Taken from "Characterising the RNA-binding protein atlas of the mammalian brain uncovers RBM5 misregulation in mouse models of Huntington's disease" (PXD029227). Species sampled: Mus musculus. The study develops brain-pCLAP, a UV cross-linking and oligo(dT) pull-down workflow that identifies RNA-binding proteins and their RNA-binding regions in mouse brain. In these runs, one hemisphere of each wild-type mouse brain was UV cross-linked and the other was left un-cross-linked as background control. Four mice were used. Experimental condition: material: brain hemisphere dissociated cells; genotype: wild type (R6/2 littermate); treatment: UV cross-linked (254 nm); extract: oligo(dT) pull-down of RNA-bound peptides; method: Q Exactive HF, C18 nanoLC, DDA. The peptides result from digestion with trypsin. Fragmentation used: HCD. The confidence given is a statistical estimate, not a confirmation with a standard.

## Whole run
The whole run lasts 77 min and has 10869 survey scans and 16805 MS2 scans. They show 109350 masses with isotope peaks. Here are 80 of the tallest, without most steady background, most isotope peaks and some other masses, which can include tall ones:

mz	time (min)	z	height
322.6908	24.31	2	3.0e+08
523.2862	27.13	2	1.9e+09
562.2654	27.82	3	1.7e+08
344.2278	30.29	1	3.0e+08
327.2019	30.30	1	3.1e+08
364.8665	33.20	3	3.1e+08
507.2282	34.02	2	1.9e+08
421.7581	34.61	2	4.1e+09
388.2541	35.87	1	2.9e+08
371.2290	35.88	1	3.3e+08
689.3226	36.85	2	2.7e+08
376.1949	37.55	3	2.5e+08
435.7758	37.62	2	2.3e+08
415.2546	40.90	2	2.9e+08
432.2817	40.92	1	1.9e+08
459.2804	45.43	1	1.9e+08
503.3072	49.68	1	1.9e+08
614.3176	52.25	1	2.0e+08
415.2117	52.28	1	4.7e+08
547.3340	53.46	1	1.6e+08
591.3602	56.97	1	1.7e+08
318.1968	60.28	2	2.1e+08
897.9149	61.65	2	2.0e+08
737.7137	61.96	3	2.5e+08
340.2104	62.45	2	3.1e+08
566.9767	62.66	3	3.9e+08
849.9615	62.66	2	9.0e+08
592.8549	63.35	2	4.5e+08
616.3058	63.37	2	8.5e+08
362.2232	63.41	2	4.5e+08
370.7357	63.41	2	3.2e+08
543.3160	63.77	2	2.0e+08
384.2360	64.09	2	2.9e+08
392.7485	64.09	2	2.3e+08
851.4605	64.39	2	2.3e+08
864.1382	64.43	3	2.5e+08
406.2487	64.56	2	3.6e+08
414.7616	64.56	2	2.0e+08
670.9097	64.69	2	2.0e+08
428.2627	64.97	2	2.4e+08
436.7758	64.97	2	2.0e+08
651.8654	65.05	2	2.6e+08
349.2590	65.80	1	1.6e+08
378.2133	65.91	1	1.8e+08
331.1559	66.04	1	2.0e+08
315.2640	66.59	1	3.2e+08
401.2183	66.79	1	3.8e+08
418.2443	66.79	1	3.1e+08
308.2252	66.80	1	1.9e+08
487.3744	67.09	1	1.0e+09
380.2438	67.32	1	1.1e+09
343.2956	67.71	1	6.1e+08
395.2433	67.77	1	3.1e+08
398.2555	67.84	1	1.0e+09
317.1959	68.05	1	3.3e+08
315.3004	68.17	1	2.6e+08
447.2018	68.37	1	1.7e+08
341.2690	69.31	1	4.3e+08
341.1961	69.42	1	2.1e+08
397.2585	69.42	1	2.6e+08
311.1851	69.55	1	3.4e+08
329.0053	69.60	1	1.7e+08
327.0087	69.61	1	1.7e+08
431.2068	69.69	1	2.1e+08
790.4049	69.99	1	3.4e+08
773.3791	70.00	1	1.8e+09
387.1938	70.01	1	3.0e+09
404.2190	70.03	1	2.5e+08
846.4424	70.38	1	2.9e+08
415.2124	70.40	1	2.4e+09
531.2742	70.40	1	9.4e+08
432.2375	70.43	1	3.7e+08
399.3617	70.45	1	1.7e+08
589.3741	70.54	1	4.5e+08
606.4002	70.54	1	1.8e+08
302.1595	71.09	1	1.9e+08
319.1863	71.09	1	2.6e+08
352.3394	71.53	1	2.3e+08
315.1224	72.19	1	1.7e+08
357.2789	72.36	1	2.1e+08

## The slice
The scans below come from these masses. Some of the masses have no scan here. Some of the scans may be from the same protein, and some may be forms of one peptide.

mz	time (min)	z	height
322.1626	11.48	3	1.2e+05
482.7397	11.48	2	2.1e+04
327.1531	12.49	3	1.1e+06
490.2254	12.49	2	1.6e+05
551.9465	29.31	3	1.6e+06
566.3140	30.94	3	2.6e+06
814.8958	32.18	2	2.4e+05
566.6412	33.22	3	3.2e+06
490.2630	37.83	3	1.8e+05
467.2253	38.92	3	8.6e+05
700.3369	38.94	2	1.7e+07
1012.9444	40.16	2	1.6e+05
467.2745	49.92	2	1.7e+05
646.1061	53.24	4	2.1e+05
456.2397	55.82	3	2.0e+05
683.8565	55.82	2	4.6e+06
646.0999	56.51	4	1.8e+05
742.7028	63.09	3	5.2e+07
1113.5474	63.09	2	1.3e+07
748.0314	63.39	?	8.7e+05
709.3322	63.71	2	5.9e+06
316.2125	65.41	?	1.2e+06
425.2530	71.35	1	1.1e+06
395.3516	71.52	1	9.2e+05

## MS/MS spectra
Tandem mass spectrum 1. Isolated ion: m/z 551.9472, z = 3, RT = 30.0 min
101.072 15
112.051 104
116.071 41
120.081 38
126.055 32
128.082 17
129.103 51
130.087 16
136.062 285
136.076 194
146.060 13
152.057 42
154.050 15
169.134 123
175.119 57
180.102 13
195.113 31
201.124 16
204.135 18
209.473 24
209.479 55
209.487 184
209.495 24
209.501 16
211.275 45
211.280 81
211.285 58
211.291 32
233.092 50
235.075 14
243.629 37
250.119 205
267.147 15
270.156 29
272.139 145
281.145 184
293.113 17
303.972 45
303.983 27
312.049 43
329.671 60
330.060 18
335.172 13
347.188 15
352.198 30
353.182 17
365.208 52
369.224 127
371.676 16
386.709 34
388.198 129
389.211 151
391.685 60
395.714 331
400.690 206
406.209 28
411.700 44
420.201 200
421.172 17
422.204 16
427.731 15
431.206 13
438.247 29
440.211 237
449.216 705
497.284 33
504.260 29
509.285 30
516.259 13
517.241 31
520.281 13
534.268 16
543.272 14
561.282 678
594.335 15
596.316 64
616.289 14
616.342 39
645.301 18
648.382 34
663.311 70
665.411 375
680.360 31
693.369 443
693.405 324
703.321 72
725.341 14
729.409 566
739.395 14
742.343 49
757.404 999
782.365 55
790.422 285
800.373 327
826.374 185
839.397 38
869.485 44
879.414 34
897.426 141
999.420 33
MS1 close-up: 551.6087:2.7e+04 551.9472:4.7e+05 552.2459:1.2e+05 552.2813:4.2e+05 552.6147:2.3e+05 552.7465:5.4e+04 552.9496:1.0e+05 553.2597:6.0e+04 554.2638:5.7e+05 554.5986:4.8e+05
Ion assignments: nothing assigned
Hits: no peptide assigned

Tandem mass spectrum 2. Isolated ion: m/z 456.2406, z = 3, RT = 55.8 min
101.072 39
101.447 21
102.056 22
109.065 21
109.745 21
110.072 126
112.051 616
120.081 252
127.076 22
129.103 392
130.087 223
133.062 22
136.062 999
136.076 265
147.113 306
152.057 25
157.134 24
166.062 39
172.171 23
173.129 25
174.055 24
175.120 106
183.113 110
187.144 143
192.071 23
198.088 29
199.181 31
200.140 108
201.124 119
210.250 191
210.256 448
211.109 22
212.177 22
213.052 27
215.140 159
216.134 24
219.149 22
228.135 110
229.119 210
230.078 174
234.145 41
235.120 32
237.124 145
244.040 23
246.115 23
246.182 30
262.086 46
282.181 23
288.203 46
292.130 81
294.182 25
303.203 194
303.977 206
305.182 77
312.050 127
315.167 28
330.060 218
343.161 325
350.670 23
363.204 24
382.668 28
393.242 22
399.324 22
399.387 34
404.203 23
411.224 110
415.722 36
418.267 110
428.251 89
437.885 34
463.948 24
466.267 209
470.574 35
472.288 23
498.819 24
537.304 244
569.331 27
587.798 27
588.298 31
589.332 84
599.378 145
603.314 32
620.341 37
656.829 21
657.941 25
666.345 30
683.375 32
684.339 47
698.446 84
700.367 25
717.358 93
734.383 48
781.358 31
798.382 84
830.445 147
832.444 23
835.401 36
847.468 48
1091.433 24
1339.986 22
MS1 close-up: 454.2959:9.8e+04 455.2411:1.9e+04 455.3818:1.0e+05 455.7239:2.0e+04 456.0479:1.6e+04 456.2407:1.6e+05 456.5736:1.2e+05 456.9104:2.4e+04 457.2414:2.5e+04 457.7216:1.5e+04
Ion assignments:
  147.11 y(1)
  246.18 y(2)
  303.20 y(3)
  466.27 y(4)
  537.30 y(5)
  684.34 y(6)
  798.38 y(7)
  229.12 b(2)
  343.16 b(3)
  569.33 b(5)
  683.38 b(6)
  129.10 y(1)-H2O
  130.09 y(1)-NH3
  620.34 y(6)-CH4SO
  734.38 y(7)-CH4SO
  781.36 y(7)-NH3
  847.47 y(8)-CH4SO
  211.11 b(2)-H2O
  666.35 b(6)-NH3
  201.12 a(2)
  315.17 a(3)
  292.13 int AYG
  136.08 imm. Y
Hits:
* LDNLLNM[Oxidation]AYGVK (confident)
Source protein: ELAV-like protein 4 (Elavl4, Q61701) (or a close relative)

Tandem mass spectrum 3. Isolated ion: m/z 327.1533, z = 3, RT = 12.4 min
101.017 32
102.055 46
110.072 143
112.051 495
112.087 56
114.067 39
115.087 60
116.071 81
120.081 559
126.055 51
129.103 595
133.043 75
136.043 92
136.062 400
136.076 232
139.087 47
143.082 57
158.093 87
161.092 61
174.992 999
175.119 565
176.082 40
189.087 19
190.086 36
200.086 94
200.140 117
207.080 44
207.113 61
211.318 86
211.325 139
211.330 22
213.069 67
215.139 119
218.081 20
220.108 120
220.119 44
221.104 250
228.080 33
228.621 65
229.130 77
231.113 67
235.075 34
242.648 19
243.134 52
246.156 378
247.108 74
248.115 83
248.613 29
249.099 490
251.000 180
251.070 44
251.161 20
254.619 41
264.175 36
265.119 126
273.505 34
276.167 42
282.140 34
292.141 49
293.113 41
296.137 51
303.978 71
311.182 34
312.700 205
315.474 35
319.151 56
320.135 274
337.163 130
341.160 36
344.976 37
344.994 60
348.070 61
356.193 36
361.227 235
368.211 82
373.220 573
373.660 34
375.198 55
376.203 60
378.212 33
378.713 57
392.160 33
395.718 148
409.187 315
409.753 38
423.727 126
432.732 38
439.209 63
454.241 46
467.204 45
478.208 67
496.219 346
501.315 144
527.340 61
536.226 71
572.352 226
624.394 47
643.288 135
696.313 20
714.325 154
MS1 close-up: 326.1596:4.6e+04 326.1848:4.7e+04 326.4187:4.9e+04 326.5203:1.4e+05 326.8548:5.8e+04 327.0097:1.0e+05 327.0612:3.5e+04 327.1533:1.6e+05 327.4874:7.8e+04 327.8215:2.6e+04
Ion assignments:
  175.12 y(1)
  246.16 y(2)
  409.19 y(3)
  496.22 y(4)
  248.61 y(4)^2+
  643.29 y(5)
  714.33 y(6)
  337.16 b(3)
  158.09 y(1)-NH3
  229.13 y(2)-NH3
  392.16 y(3)-NH3
  478.21 y(4)-H2O
  696.31 y(6)-H2O
  248.12 b(2)-H2O
  249.10 b(2)-NH3
  319.15 b(3)-H2O
  320.14 b(3)-NH3
  467.20 b(4)-NH3
  110.07 imm. H
  112.09 imm. R-NH3
  120.08 imm. F
Hits:
* QHAFSM[Dioxidation]AR (probable)
Source protein: Synapsin-1 (Syn1, O88935)

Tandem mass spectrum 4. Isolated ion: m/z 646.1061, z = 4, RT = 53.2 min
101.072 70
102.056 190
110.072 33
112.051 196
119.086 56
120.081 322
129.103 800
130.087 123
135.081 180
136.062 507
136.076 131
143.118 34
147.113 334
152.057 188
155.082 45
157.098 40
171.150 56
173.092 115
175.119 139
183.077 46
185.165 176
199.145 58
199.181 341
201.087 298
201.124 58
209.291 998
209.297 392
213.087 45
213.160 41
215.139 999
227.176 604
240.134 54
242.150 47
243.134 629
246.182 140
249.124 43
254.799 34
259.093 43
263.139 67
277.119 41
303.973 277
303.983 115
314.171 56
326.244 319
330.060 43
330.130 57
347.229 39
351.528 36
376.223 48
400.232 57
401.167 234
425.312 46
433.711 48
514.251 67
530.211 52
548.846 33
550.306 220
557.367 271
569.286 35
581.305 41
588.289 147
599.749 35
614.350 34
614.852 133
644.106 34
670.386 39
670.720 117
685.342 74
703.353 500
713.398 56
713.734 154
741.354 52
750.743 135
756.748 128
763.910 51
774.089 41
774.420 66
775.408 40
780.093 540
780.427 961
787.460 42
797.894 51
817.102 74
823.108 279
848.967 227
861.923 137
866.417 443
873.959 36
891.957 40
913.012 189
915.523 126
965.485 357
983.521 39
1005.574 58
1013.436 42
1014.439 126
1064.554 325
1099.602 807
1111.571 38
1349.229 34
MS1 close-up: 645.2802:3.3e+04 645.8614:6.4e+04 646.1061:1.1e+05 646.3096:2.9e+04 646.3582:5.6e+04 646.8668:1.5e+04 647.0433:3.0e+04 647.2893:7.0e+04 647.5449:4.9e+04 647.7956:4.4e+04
Ion assignments:
  147.11 y(1)
  246.18 y(2)
  347.23 y(3)
  557.37 y(5)
  787.46 y(7)
  915.52 y(9)
  1099.60 y(11)
  550.31 y(11)^2+
  614.35 y(12)^2+
  763.91 y(15)^2+
  848.97 y(17)^2+
  913.01 y(18)^2+
  670.39 y(20)^3+
  713.40 y(21)^3+
  780.09 y(23)^3+
  823.11 y(24)^3+
  243.13 b(2)
  314.17 b(3)
  129.10 y(1)-H2O
  130.09 y(1)-NH3
  215.14 a(2)
  330.13 int EAE
  401.17 int AEEA
  101.07 imm. Q
  102.06 imm. E
  614.85 y(12)^2+ isotope
  670.72 y(20)^3+ isotope
  713.73 y(21)^3+ isotope
  780.43 y(23)^3+ isotope
Hits:
* IEAEEAIKGLNGQKPSGATEPITVK picked at isotope +1 (confident)
Source protein: ELAV-like protein 4 (Elavl4, Q61701)

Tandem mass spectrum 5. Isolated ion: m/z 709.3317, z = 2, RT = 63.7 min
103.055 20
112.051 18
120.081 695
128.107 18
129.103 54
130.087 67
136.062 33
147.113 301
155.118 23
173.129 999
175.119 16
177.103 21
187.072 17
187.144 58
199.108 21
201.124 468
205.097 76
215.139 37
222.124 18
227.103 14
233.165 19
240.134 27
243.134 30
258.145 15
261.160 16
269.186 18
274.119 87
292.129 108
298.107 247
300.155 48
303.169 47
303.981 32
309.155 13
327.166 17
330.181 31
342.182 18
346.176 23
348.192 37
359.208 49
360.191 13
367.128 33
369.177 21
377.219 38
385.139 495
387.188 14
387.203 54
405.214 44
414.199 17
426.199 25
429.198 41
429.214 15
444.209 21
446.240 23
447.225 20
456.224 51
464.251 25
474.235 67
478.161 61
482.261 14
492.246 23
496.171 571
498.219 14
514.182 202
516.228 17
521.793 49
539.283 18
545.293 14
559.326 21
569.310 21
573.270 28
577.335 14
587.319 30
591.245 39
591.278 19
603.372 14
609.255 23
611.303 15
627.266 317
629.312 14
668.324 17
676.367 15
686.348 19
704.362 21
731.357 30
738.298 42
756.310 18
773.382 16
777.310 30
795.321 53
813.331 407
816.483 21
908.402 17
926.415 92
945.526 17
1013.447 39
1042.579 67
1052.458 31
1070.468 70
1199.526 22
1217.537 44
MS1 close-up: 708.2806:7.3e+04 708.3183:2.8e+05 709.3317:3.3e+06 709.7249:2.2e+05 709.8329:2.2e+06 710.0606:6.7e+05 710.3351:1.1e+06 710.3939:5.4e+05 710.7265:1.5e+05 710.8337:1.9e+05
Ion assignments:
  147.11 y(1)
  298.11 y(2)
  385.14 y(3)
  514.18 y(4)
  627.27 y(5)
  756.31 y(6)
  813.33 y(7)
  926.42 y(8)
  1013.45 y(9)
  1070.47 y(10)
  1217.54 y(11)
  201.12 b(2)
  348.19 b(3)
  405.21 b(4)
  492.25 b(5)
  129.10 y(1)-H2O
  130.09 y(1)-NH3
  367.13 y(3)-H2O
  496.17 y(4)-H2O
  609.26 y(5)-H2O
  738.30 y(6)-H2O
  795.32 y(7)-H2O
  908.40 y(8)-H2O
  498.22 y(9)-H2O^2+
  1052.46 y(10)-H2O
  1199.53 y(11)-H2O
  330.18 b(3)-H2O
  387.20 b(4)-H2O
  474.24 b(5)-H2O
  587.32 b(6)-H2O
  773.38 b(8)-H2O
  173.13 a(2)
  377.22 a(4)
  464.25 a(5)
  177.10 int FG-CO
  187.07 int GE
  205.10 int FG
  215.14 int EI-CO
  233.17 int LF-CO
  240.13 int GSI-H2O
  243.13 int EI
  258.15 int GSI
  261.16 int LF
  274.12 int FGS-H2O
  292.13 int FGS
  300.16 int IGE
  387.19 int SIGE
  429.20 int GEIE
  120.08 imm. F
Hits:
* SLFGSIGEIESC[Trioxidation]K (probable)
Source protein: ELAV-like protein 4 (Elavl4, Q61701) (or a close relative)

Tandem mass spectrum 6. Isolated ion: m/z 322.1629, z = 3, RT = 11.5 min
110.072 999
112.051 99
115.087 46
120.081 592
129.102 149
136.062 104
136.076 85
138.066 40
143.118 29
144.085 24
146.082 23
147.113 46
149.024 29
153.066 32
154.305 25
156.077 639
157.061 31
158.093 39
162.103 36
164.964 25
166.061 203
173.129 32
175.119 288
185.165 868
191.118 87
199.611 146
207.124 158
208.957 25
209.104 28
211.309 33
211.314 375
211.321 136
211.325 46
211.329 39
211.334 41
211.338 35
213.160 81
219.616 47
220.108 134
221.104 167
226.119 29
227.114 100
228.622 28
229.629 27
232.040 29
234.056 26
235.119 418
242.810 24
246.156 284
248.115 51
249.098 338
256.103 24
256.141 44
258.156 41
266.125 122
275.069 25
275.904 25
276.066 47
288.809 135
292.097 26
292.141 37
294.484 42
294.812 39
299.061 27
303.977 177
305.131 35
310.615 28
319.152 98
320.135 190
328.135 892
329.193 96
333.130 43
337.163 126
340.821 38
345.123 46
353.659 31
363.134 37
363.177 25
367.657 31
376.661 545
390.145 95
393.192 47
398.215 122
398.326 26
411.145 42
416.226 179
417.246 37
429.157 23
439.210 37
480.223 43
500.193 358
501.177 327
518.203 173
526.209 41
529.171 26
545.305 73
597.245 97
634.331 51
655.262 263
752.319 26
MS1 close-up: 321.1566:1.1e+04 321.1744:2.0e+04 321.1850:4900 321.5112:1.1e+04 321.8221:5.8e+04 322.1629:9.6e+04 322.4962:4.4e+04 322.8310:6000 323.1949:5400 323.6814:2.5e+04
Ion assignments:
  156.08 y(1)
  227.11 y(2)
  390.15 y(3)
  518.20 y(4)
  655.26 y(5)
  328.14 y(5)^2+
  752.32 y(6)
  376.66 y(6)^2+
  213.16 b(2)
  138.07 y(1)-H2O
  209.10 y(2)-H2O
  500.19 y(4)-H2O
  501.18 y(4)-NH3
  185.17 a(2)
  363.13 int QM[Dioxidation]A
  363.18 int PHQ
  429.16 int HQM[Dioxidation]
  526.21 int PHQM[Dioxidation]
  597.25 int PHQM[Dioxidation]A
  110.07 imm. H
Hits:
* LVPHQM[Dioxidation]AH (probable)
Source protein: Cytochrome c oxidase subunit 5B, mitochondrial (Cox5b, P19536)

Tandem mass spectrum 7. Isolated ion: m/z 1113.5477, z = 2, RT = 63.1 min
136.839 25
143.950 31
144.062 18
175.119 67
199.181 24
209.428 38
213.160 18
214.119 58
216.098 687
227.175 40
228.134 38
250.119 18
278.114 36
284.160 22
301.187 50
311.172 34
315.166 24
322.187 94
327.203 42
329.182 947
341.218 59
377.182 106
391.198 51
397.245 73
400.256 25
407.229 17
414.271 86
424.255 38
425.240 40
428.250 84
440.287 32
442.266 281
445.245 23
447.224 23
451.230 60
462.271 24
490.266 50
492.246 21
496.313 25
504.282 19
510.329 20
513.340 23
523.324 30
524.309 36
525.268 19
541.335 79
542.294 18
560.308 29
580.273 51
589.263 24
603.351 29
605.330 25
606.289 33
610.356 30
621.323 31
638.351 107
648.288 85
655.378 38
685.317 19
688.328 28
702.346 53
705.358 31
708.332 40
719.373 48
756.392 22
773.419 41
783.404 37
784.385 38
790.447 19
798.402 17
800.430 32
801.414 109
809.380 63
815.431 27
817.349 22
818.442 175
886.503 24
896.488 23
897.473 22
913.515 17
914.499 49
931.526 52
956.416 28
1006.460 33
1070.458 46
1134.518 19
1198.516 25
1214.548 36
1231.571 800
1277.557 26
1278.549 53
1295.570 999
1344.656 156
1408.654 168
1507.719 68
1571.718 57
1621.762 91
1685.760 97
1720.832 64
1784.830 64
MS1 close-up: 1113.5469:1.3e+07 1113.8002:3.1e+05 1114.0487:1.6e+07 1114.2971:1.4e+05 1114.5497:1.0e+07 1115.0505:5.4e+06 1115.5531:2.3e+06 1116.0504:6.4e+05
Ion assignments:
  175.12 y(1)
  322.19 y(2)
  451.23 y(3)
  580.27 y(4)
  708.33 y(5)
  809.38 y(6)
  956.42 y(7)
  1070.46 y(8)
  1198.52 y(9)
  1295.57 y(10)
  648.29 y(10)^2+
  1408.65 y(11)
  1571.72 y(12)
  1685.76 y(13)
  1784.83 y(14)
  216.10 b(2)
  329.18 b(3)
  442.27 b(4)
  541.34 b(5)
  655.38 b(6)
  818.44 b(7)
  931.53 b(8)
  1006.46 y(8)-CH4SO
  1134.52 y(9)-CH4SO
  1231.57 y(10)-CH4SO
  1277.56 y(10)-H2O
  1278.55 y(10)-NH3
  1344.66 y(11)-CH4SO
  1507.72 y(12)-CH4SO
  1621.76 y(13)-CH4SO
  1720.83 y(14)-CH4SO
  311.17 b(3)-H2O
  424.26 b(4)-H2O
  425.24 b(4)-NH3
  523.32 b(5)-H2O
  524.31 b(5)-NH3
  638.35 b(6)-NH3
  800.43 b(7)-H2O
  801.41 b(7)-NH3
  913.52 b(8)-H2O
  914.50 b(8)-NH3
  301.19 a(3)
  414.27 a(4)
  513.34 a(5)
  790.45 a(7)
  199.18 int LI-CO
  213.16 int IV
  214.12 int VN
  227.18 int LI
  228.13 int NL
  250.12 int NY-CO
  278.11 int NY
  327.20 int IVN
  341.22 int NLI
  377.18 int VNY
  391.20 int NYL
  440.29 int NLIV
  490.27 int IVNY
Hits:
* TNLIVNYLPQNM[Oxidation]TQEEFR (confident)
Source protein: ELAV-like protein 4 (Elavl4, Q61701)

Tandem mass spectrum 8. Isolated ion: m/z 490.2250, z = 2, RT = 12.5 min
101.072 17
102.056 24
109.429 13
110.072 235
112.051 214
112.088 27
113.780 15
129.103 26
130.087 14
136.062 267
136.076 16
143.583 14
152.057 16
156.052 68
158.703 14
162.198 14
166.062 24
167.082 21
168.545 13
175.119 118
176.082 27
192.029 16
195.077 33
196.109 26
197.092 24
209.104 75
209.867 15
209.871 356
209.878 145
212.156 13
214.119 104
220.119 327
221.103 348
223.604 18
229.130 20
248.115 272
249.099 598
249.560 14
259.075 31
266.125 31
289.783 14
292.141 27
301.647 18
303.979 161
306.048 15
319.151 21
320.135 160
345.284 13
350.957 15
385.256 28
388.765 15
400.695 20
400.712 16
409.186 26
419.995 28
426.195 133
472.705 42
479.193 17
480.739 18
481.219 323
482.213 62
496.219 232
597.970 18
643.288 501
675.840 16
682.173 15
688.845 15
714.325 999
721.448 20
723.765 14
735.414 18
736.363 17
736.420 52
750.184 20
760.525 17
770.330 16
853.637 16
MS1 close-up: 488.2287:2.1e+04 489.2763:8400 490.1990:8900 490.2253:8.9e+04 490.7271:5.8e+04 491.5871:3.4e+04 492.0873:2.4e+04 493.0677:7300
The same neutral mass as scan 3, in a different charge state and at about the same time. The peaks in common include that scan's y(1), y(3), y(4), y(5) and y(6).
Ion assignments:
  175.12 y(1)
  409.19 y(3)
  496.22 y(4)
  643.29 y(5)
  714.33 y(6)
  426.20 y(7)^2+
  266.13 b(2)
  229.13 y(2)-NH3
  479.19 y(4)-NH3
  248.12 b(2)-H2O
  249.10 b(2)-NH3
  319.15 b(3)-H2O
  320.14 b(3)-NH3
  101.07 a(1)
  481.22 p-H2O^2+
  209.10 int HA
  110.07 imm. H
  112.09 imm. R-NH3
Hits:
* QHAFSM[Dioxidation]AR (probable)
Source protein: Synapsin-1 (Syn1, O88935)

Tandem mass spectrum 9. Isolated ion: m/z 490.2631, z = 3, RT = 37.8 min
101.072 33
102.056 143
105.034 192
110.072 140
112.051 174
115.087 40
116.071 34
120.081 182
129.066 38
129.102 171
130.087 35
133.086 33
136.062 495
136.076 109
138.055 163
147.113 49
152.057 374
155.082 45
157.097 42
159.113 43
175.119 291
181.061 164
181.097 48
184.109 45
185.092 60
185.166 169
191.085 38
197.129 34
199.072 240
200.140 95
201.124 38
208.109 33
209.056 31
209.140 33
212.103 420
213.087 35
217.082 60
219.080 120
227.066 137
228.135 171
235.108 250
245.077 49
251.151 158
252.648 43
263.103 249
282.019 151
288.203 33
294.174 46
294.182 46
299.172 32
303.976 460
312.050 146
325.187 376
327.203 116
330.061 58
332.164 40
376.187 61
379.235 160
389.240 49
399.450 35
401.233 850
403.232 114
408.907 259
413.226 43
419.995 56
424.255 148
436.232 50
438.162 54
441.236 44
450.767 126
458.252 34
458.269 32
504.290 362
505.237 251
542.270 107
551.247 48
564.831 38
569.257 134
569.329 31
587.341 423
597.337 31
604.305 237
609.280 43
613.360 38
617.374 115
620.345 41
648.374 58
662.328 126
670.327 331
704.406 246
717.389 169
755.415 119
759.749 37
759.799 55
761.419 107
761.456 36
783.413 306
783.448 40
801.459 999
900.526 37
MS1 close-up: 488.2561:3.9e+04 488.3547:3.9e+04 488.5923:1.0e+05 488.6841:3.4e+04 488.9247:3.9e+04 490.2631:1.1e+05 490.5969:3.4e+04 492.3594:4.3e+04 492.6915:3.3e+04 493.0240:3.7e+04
Ion assignments:
  175.12 y(1)
  504.29 y(4)
  252.65 y(4)^2+
  617.37 y(5)
  704.41 y(6)
  801.46 y(7)
  401.23 y(7)^2+
  900.53 y(8)
  450.77 y(8)^2+
  408.91 y(11)^3+
  245.08 b(2)
  569.26 b(5)
  783.45 y(7)-H2O
  227.07 b(2)-H2O
  438.16 b(4)-H2O
  551.25 b(5)-H2O
  102.06 a(1)
  217.08 a(2)
  325.19 int PNL
  327.20 int NLV
  424.26 int PNLV
Hits:
* EDPNLVPSISNKR (confident)
Source protein: Cytochrome c oxidase subunit 5B, mitochondrial (Cox5b, P19536)

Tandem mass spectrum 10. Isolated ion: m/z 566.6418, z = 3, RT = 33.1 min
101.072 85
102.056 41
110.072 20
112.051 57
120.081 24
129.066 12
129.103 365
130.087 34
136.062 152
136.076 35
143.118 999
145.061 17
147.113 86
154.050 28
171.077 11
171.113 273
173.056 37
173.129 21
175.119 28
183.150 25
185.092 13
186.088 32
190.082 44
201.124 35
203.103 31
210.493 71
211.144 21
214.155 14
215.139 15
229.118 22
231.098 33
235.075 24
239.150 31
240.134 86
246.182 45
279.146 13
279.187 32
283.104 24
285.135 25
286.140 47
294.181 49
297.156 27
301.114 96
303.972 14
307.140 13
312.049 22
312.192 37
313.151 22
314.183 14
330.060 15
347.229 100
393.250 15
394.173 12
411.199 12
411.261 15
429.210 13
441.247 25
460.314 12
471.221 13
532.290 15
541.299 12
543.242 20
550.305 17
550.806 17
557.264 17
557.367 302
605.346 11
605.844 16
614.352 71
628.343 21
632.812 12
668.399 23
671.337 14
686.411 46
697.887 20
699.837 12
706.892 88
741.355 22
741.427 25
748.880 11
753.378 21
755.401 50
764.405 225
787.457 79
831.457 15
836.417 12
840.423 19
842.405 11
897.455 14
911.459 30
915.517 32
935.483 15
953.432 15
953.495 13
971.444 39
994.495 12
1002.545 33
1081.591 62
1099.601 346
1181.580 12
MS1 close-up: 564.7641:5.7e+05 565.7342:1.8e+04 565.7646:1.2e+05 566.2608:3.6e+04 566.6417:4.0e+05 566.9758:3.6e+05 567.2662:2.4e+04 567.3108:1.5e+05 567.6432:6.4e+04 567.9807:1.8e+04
Ion assignments:
  147.11 y(1)
  246.18 y(2)
  347.23 y(3)
  460.31 y(4)
  557.37 y(5)
  279.19 y(5)^2+
  686.41 y(6)
  787.46 y(7)
  915.52 y(9)
  1002.55 y(10)
  1099.60 y(11)
  550.31 y(11)^2+
  614.35 y(12)^2+
  706.89 y(14)^2+
  764.41 y(15)^2+
  171.11 b(2)
  286.14 b(3)
  471.22 b(5)
  840.42 b(9)
  911.46 b(10)
  129.10 y(1)-H2O
  130.09 y(1)-NH3
  668.40 y(6)-H2O
  1081.59 y(11)-H2O
  541.30 y(11)-H2O^2+
  605.35 y(12)-H2O^2+
  605.84 y(12)-NH3^2+
  697.89 y(14)-H2O^2+
  755.40 y(15)-H2O^2+
  994.50 b(11)-H2O
  143.12 a(2)
  129.07 int GA
  145.06 int SG
  173.06 int N[Deamidated]G
  173.13 int TV-CO
  183.15 int PI-CO
  185.09 int PS
  186.09 int GQ
  201.12 int TV
  203.10 int TE-CO
  211.14 int PI
  215.14 int IT
  229.12 int LN[Deamidated]
  231.10 int TE
  294.18 int PIT-H2O
  301.11 int N[Deamidated]GQ
  312.19 int PIT
  313.15 int PSGA
  314.18 int GQK
  411.26 int PITV
  429.21 int N[Deamidated]GQK
  441.25 int QKPS
  543.24 int PSGATE
  101.07 imm. Q
  102.06 imm. E
  550.81 y(11)^2+ isotope
Hits:
* GLN[Deamidated]GQKPSGATEPITVK (confident)
Source protein: ELAV-like protein 4 (Elavl4, Q61701)

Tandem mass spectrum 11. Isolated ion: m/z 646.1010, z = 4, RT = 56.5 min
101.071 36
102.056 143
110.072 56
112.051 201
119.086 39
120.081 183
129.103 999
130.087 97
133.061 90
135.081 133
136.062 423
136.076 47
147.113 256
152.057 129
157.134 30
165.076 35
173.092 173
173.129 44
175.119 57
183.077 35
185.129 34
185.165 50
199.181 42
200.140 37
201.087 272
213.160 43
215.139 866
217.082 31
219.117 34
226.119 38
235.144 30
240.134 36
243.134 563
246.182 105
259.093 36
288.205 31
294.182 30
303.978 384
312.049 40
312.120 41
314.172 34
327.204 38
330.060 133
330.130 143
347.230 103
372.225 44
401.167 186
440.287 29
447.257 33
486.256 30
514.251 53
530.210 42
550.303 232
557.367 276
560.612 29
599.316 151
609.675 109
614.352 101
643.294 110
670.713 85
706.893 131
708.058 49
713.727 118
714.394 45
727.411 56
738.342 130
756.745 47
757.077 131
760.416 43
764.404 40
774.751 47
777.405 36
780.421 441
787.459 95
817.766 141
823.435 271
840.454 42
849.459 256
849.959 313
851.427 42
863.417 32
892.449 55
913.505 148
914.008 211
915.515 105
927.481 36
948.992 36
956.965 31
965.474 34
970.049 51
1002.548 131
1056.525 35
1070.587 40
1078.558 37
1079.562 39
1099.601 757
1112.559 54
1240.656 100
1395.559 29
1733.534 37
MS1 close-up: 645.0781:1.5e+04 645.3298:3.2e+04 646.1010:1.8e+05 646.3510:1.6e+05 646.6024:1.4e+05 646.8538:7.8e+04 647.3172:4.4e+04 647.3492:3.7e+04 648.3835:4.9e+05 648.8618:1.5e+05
Against scan 10, this peptide measures about 883.47 Da heavier. The peaks in common include scan 10's y(7), y(9), y(10), y(11), y(11)^2+, y(12)^2+, y(14)^2+ and y(15)^2+.
Ion assignments:
  147.11 y(1)
  246.18 y(2)
  347.23 y(3)
  557.37 y(5)
  787.46 y(7)
  915.52 y(9)
  1002.55 y(10)
  1099.60 y(11)
  550.30 y(11)^2+
  614.35 y(12)^2+
  706.89 y(14)^2+
  764.40 y(15)^2+
  849.46 y(17)^2+
  913.51 y(18)^2+
  970.05 y(19)^2+
  670.71 y(20)^3+
  713.73 y(21)^3+
  756.75 y(22)^3+
  780.42 y(23)^3+
  823.44 y(24)^3+
  243.13 b(2)
  314.17 b(3)
  643.29 b(6)
  129.10 y(1)-H2O
  130.09 y(1)-NH3
  840.45 y(17)-H2O^2+
  215.14 a(2)
  157.13 int AI-CO
  173.09 int AT
  183.08 int EA-H2O
  185.13 int AI
  201.09 int EA
  259.09 int EE
  312.12 int EAE-H2O
  330.13 int EAE
  401.17 int AEEA
  101.07 imm. Q
  102.06 imm. E
  849.96 y(17)^2+ isotope
  914.01 y(18)^2+ isotope
Hits:
* IEAEEAIKGLN[Deamidated]GQKPSGATEPITVK (confident)
Source protein: ELAV-like protein 4 (Elavl4, Q61701)

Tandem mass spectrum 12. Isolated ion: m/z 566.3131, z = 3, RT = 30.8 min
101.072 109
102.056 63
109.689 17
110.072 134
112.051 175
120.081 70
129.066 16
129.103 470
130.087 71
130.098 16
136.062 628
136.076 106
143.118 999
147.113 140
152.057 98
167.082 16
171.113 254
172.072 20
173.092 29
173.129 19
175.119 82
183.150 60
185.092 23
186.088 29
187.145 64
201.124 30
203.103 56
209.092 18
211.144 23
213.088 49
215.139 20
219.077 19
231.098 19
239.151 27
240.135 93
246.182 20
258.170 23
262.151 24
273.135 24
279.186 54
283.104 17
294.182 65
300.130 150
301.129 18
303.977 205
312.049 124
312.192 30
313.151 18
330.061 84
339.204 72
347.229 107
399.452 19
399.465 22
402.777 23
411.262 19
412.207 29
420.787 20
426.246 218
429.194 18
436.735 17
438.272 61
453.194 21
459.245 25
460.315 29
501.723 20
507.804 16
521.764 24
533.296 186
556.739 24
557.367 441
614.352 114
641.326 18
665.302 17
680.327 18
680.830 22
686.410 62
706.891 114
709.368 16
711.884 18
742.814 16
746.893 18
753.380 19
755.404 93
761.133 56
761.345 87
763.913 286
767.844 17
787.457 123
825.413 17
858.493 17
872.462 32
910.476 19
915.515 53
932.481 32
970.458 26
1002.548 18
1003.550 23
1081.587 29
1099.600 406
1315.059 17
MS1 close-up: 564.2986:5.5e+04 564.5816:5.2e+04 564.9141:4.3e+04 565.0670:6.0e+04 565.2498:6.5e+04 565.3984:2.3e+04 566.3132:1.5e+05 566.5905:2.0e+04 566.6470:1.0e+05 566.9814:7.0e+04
Compared with scan 10, the neutral mass is about 0.99 Da lighter. Recurring here: scan 10's y(5)^2+, y(6), y(7), y(9), y(10), y(11), y(12)^2+ and y(14)^2+. Moved by the same mass, divided by the ion's charge: that scan's b(10) to 910.48, y(15)^2+ to 763.91.
Ion assignments:
  147.11 y(1)
  246.18 y(2)
  347.23 y(3)
  460.32 y(4)
  557.37 y(5)
  279.19 y(5)^2+
  686.41 y(6)
  787.46 y(7)
  858.49 y(8)
  915.52 y(9)
  1002.55 y(10)
  1099.60 y(11)
  614.35 y(12)^2+
  706.89 y(14)^2+
  763.91 y(15)^2+
  171.11 b(2)
  910.48 b(10)
  129.10 y(1)-H2O
  130.09 y(1)-NH3
  1081.59 y(11)-H2O
  755.40 y(15)-NH3^2+
  143.12 a(2)
  129.07 int GA
  167.08 int PS-H2O
  172.07 int NG
  173.09 int AT
  173.13 int TV-CO
  183.15 int PI-CO
  185.09 int PS
  186.09 int GQ
  187.15 int IT-CO
  201.12 int TV
  203.10 int TE-CO
  211.14 int PI
  213.09 int TE-H2O
  215.14 int IT
  231.10 int TE
  294.18 int PIT-H2O
  300.13 int NGQ
  312.19 int PIT
  313.15 int PSGA
  411.26 int PITV
  101.07 imm. Q
  102.06 imm. E
Hits:
* GLNGQKPSGATEPITVK (confident)
Source protein: ELAV-like protein 4 (Elavl4, Q61701)

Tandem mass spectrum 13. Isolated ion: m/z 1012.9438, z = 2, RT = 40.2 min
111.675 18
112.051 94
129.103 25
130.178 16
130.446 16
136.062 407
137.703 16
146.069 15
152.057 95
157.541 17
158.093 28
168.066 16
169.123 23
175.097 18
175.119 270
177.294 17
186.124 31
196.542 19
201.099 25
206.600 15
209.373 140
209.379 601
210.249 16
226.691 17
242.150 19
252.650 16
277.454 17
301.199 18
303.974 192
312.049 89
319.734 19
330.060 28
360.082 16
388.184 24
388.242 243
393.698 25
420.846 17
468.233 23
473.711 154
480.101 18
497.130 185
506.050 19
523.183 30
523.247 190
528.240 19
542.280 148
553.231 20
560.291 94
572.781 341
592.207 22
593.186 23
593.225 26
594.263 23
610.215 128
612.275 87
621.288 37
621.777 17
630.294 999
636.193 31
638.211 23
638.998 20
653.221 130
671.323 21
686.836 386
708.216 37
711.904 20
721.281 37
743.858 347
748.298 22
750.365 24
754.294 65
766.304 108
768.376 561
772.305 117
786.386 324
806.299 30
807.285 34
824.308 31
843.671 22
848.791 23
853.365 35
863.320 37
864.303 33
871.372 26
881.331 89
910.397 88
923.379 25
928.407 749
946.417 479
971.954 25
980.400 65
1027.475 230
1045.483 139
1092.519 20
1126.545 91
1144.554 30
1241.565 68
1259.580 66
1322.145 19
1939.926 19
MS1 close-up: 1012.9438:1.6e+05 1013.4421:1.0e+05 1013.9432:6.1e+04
Ion assignments:
  175.12 y(1)
  388.24 y(3)
  560.29 y(5)
  786.39 y(7)
  946.42 y(8)
  1045.48 y(9)
  523.25 y(9)^2+
  1144.55 y(10)
  572.78 y(10)^2+
  1259.58 y(11)
  630.29 y(11)^2+
  686.84 y(12)^2+
  743.86 y(13)^2+
  388.18 b(5)
  653.22 b(7)
  766.30 b(8)
  881.33 b(9)
  980.40 b(10)
  158.09 y(1)-NH3
  542.28 y(5)-H2O
  671.32 y(6)-H2O
  768.38 y(7)-H2O
  928.41 y(8)-H2O
  1027.48 y(9)-H2O
  1126.55 y(10)-H2O
  1241.57 y(11)-H2O
  621.29 y(11)-H2O^2+
  621.78 y(11)-NH3^2+
  636.19 b(7)-NH3
  748.30 b(8)-H2O
  863.32 b(9)-H2O
  864.30 b(9)-NH3
  129.10 a(2)
  612.28 int PEGDGR
Hits:
* GVSGSC[Trioxidation]NIDVVC[Carbamidomethyl]PEGDGRR (probable)
Source protein: Protease 1 (P15636, Achromobacter lyticus), a common contaminant

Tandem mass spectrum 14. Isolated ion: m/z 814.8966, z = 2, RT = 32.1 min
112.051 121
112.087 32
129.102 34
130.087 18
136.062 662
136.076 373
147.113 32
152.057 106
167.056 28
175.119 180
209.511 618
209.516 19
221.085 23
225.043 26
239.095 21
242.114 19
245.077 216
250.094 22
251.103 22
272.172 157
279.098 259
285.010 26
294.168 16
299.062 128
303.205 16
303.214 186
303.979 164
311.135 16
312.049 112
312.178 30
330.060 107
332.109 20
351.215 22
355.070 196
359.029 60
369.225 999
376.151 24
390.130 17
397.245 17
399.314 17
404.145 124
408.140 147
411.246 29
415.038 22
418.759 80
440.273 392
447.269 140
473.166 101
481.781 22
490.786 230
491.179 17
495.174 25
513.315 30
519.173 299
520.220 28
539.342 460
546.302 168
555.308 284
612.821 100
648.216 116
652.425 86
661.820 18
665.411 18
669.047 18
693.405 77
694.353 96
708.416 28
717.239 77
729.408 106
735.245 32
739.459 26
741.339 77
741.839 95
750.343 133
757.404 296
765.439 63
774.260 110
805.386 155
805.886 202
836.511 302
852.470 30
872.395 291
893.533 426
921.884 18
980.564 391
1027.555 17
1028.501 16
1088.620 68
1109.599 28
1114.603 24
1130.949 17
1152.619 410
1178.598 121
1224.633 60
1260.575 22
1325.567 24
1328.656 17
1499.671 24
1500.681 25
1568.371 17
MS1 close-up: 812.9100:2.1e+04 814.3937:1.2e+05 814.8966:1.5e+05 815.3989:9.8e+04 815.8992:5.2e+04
Ion assignments: nothing assigned
Hits: unknown

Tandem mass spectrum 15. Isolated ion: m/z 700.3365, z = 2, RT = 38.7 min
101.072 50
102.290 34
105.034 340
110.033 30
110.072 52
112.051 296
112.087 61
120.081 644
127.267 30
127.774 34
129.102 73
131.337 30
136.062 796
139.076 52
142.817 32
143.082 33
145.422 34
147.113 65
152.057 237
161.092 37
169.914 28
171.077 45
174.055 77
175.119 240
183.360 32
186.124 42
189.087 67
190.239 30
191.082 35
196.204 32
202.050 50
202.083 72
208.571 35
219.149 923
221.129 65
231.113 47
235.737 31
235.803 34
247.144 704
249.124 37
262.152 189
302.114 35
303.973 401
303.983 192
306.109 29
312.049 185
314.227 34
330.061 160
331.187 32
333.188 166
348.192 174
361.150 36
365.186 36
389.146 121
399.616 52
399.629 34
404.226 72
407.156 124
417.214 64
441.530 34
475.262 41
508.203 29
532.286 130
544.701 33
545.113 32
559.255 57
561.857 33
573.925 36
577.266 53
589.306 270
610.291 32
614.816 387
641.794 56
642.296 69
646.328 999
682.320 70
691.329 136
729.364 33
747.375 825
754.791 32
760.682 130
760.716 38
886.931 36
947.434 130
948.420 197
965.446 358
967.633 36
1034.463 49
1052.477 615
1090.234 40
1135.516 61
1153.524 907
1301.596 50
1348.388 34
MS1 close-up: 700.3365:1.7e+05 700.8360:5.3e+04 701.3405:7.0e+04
Ion assignments:
  175.12 y(1)
  262.15 y(2)
  333.19 y(3)
  404.23 y(4)
  475.26 y(5)
  532.29 y(6)
  589.31 y(7)
  646.33 y(8)
  747.38 y(9)
  965.45 y(10)
  1052.48 y(11)
  1153.52 y(12)
  577.27 y(12)^2+
  247.14 b(2)
  348.19 b(3)
  729.36 y(9)-H2O
  365.19 y(9)-H2O^2+
  947.43 y(10)-H2O
  948.42 y(10)-NH3
  1034.46 y(11)-H2O
  1135.52 y(12)-H2O
  641.79 y(13)-H2O^2+
  417.21 b(4)-H2O
  219.15 a(2)
  691.33 p-H2O^2+
  143.08 int AA
  161.09 int TS-CO
  171.08 int TS-H2O
  189.09 int TS
  221.13 int FT-CO
  231.11 int FT-H2O
  249.12 int FT
  306.11 int SW[Dioxidation]
  389.15 int TSW[Dioxidation]-H2O
  407.16 int TSW[Dioxidation]
  508.20 int TSW[Dioxidation]T
  112.09 imm. R-NH3
  120.08 imm. F
  642.30 y(13)-H2O^2+ isotope
Hits:
* VFTSW[Dioxidation]TGGGAAASR (probable)
Source protein: Protease 1 (P15636, Achromobacter lyticus), a common contaminant

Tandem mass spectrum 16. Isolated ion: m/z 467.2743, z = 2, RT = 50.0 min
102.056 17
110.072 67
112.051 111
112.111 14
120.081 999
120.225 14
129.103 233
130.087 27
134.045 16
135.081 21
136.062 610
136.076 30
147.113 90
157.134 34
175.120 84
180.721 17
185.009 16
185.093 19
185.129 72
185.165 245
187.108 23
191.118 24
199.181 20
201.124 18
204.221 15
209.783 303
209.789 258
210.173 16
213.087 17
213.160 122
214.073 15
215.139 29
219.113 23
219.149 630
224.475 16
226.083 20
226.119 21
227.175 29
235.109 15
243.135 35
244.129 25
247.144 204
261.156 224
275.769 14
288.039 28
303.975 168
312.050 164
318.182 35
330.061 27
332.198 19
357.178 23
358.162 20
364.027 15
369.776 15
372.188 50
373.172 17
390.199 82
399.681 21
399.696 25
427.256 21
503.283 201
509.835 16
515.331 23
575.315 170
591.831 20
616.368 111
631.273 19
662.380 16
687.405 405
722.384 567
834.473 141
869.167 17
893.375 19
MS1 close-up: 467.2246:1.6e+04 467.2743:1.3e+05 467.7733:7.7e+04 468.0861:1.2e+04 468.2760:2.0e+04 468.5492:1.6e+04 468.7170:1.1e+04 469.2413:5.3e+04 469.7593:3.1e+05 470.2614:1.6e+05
Ion assignments:
  147.11 y(1)
  261.16 y(2)
  390.20 y(3)
  503.28 y(4)
  616.37 y(5)
  687.41 y(6)
  834.47 y(7)
  247.14 b(2)
  318.18 b(3)
  129.10 y(1)-H2O
  130.09 y(1)-NH3
  244.13 y(2)-NH3
  372.19 y(3)-H2O
  373.17 y(3)-NH3
  219.15 a(2)
  157.13 int AI-CO
  185.13 int AI
  191.12 int FA-CO
  199.18 int IL-CO
  215.14 int LE-CO
  219.11 int FA
  227.18 int IL
  243.14 int LE
  332.20 int FAI
  357.18 int LEN
  427.26 int AILE
  102.06 imm. E
  120.08 imm. F
Hits:
* VFAILENK (confident)
Source protein: Tenascin (Tnc, Q80YX1)

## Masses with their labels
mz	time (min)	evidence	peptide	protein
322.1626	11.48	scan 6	LVPHQM[Dioxidation]AH	Cox5b
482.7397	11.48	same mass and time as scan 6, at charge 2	LVPHQM[Dioxidation]AH	Cox5b
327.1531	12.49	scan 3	QHAFSM[Dioxidation]AR	Syn1
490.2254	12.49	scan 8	QHAFSM[Dioxidation]AR	Syn1
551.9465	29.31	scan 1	unassigned	-
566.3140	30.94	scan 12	GLNGQKPSGATEPITVK	Elavl4
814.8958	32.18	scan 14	unassigned	-
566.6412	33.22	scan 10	GLN[Deamidated]GQKPSGATEPITVK	Elavl4
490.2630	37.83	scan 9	EDPNLVPSISNKR	Cox5b
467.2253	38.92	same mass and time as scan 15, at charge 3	VFTSW[Dioxidation]TGGGAAASR	Protease 1 (P15636) of Achromobacter lyticus, a contaminant
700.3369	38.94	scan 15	VFTSW[Dioxidation]TGGGAAASR	Protease 1 (P15636) of Achromobacter lyticus, a contaminant
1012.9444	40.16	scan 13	GVSGSC[Trioxidation]NIDVVC[Carbamidomethyl]PEGDGRR	Protease 1 (P15636) of Achromobacter lyticus, a contaminant
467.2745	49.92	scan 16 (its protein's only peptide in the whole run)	VFAILENK	Tnc (rests on one peptide)
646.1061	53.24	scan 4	IEAEEAIKGLNGQKPSGATEPITVK picked at isotope +1	Elavl4
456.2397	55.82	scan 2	LDNLLNM[Oxidation]AYGVK	Elavl4 (or a close relative)
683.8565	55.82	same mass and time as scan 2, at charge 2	LDNLLNM[Oxidation]AYGVK	Elavl4 (or a close relative)
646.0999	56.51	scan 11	IEAEEAIKGLN[Deamidated]GQKPSGATEPITVK	Elavl4
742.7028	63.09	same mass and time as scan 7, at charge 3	TNLIVNYLPQNM[Oxidation]TQEEFR	Elavl4
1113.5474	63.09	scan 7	TNLIVNYLPQNM[Oxidation]TQEEFR	Elavl4
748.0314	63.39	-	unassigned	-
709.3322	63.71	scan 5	SLFGSIGEIESC[Trioxidation]K	Elavl4 (or a close relative)
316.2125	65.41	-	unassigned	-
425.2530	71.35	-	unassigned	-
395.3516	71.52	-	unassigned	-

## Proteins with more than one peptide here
- Scans 2, 4, 5, 7, 10, 11 and 12: 5 peptides of ELAV-like protein 4 (Elavl4, Q61701). These scans cover residues 51-81, 189-213 and 251-262 of its 385 residues. 2 of the peptides could also come from a close relative.
- Scans 6 and 9: 2 peptides of Cytochrome c oxidase subunit 5B, mitochondrial (Cox5b, P19536). These scans cover residues 74-86 and 121-128 of its 128 residues.
- Scans 13 and 15: 2 peptides of Protease 1 (P15636, Achromobacter lyticus), a common contaminant. These scans cover residues 206-224 and 435-448 of its 653 residues.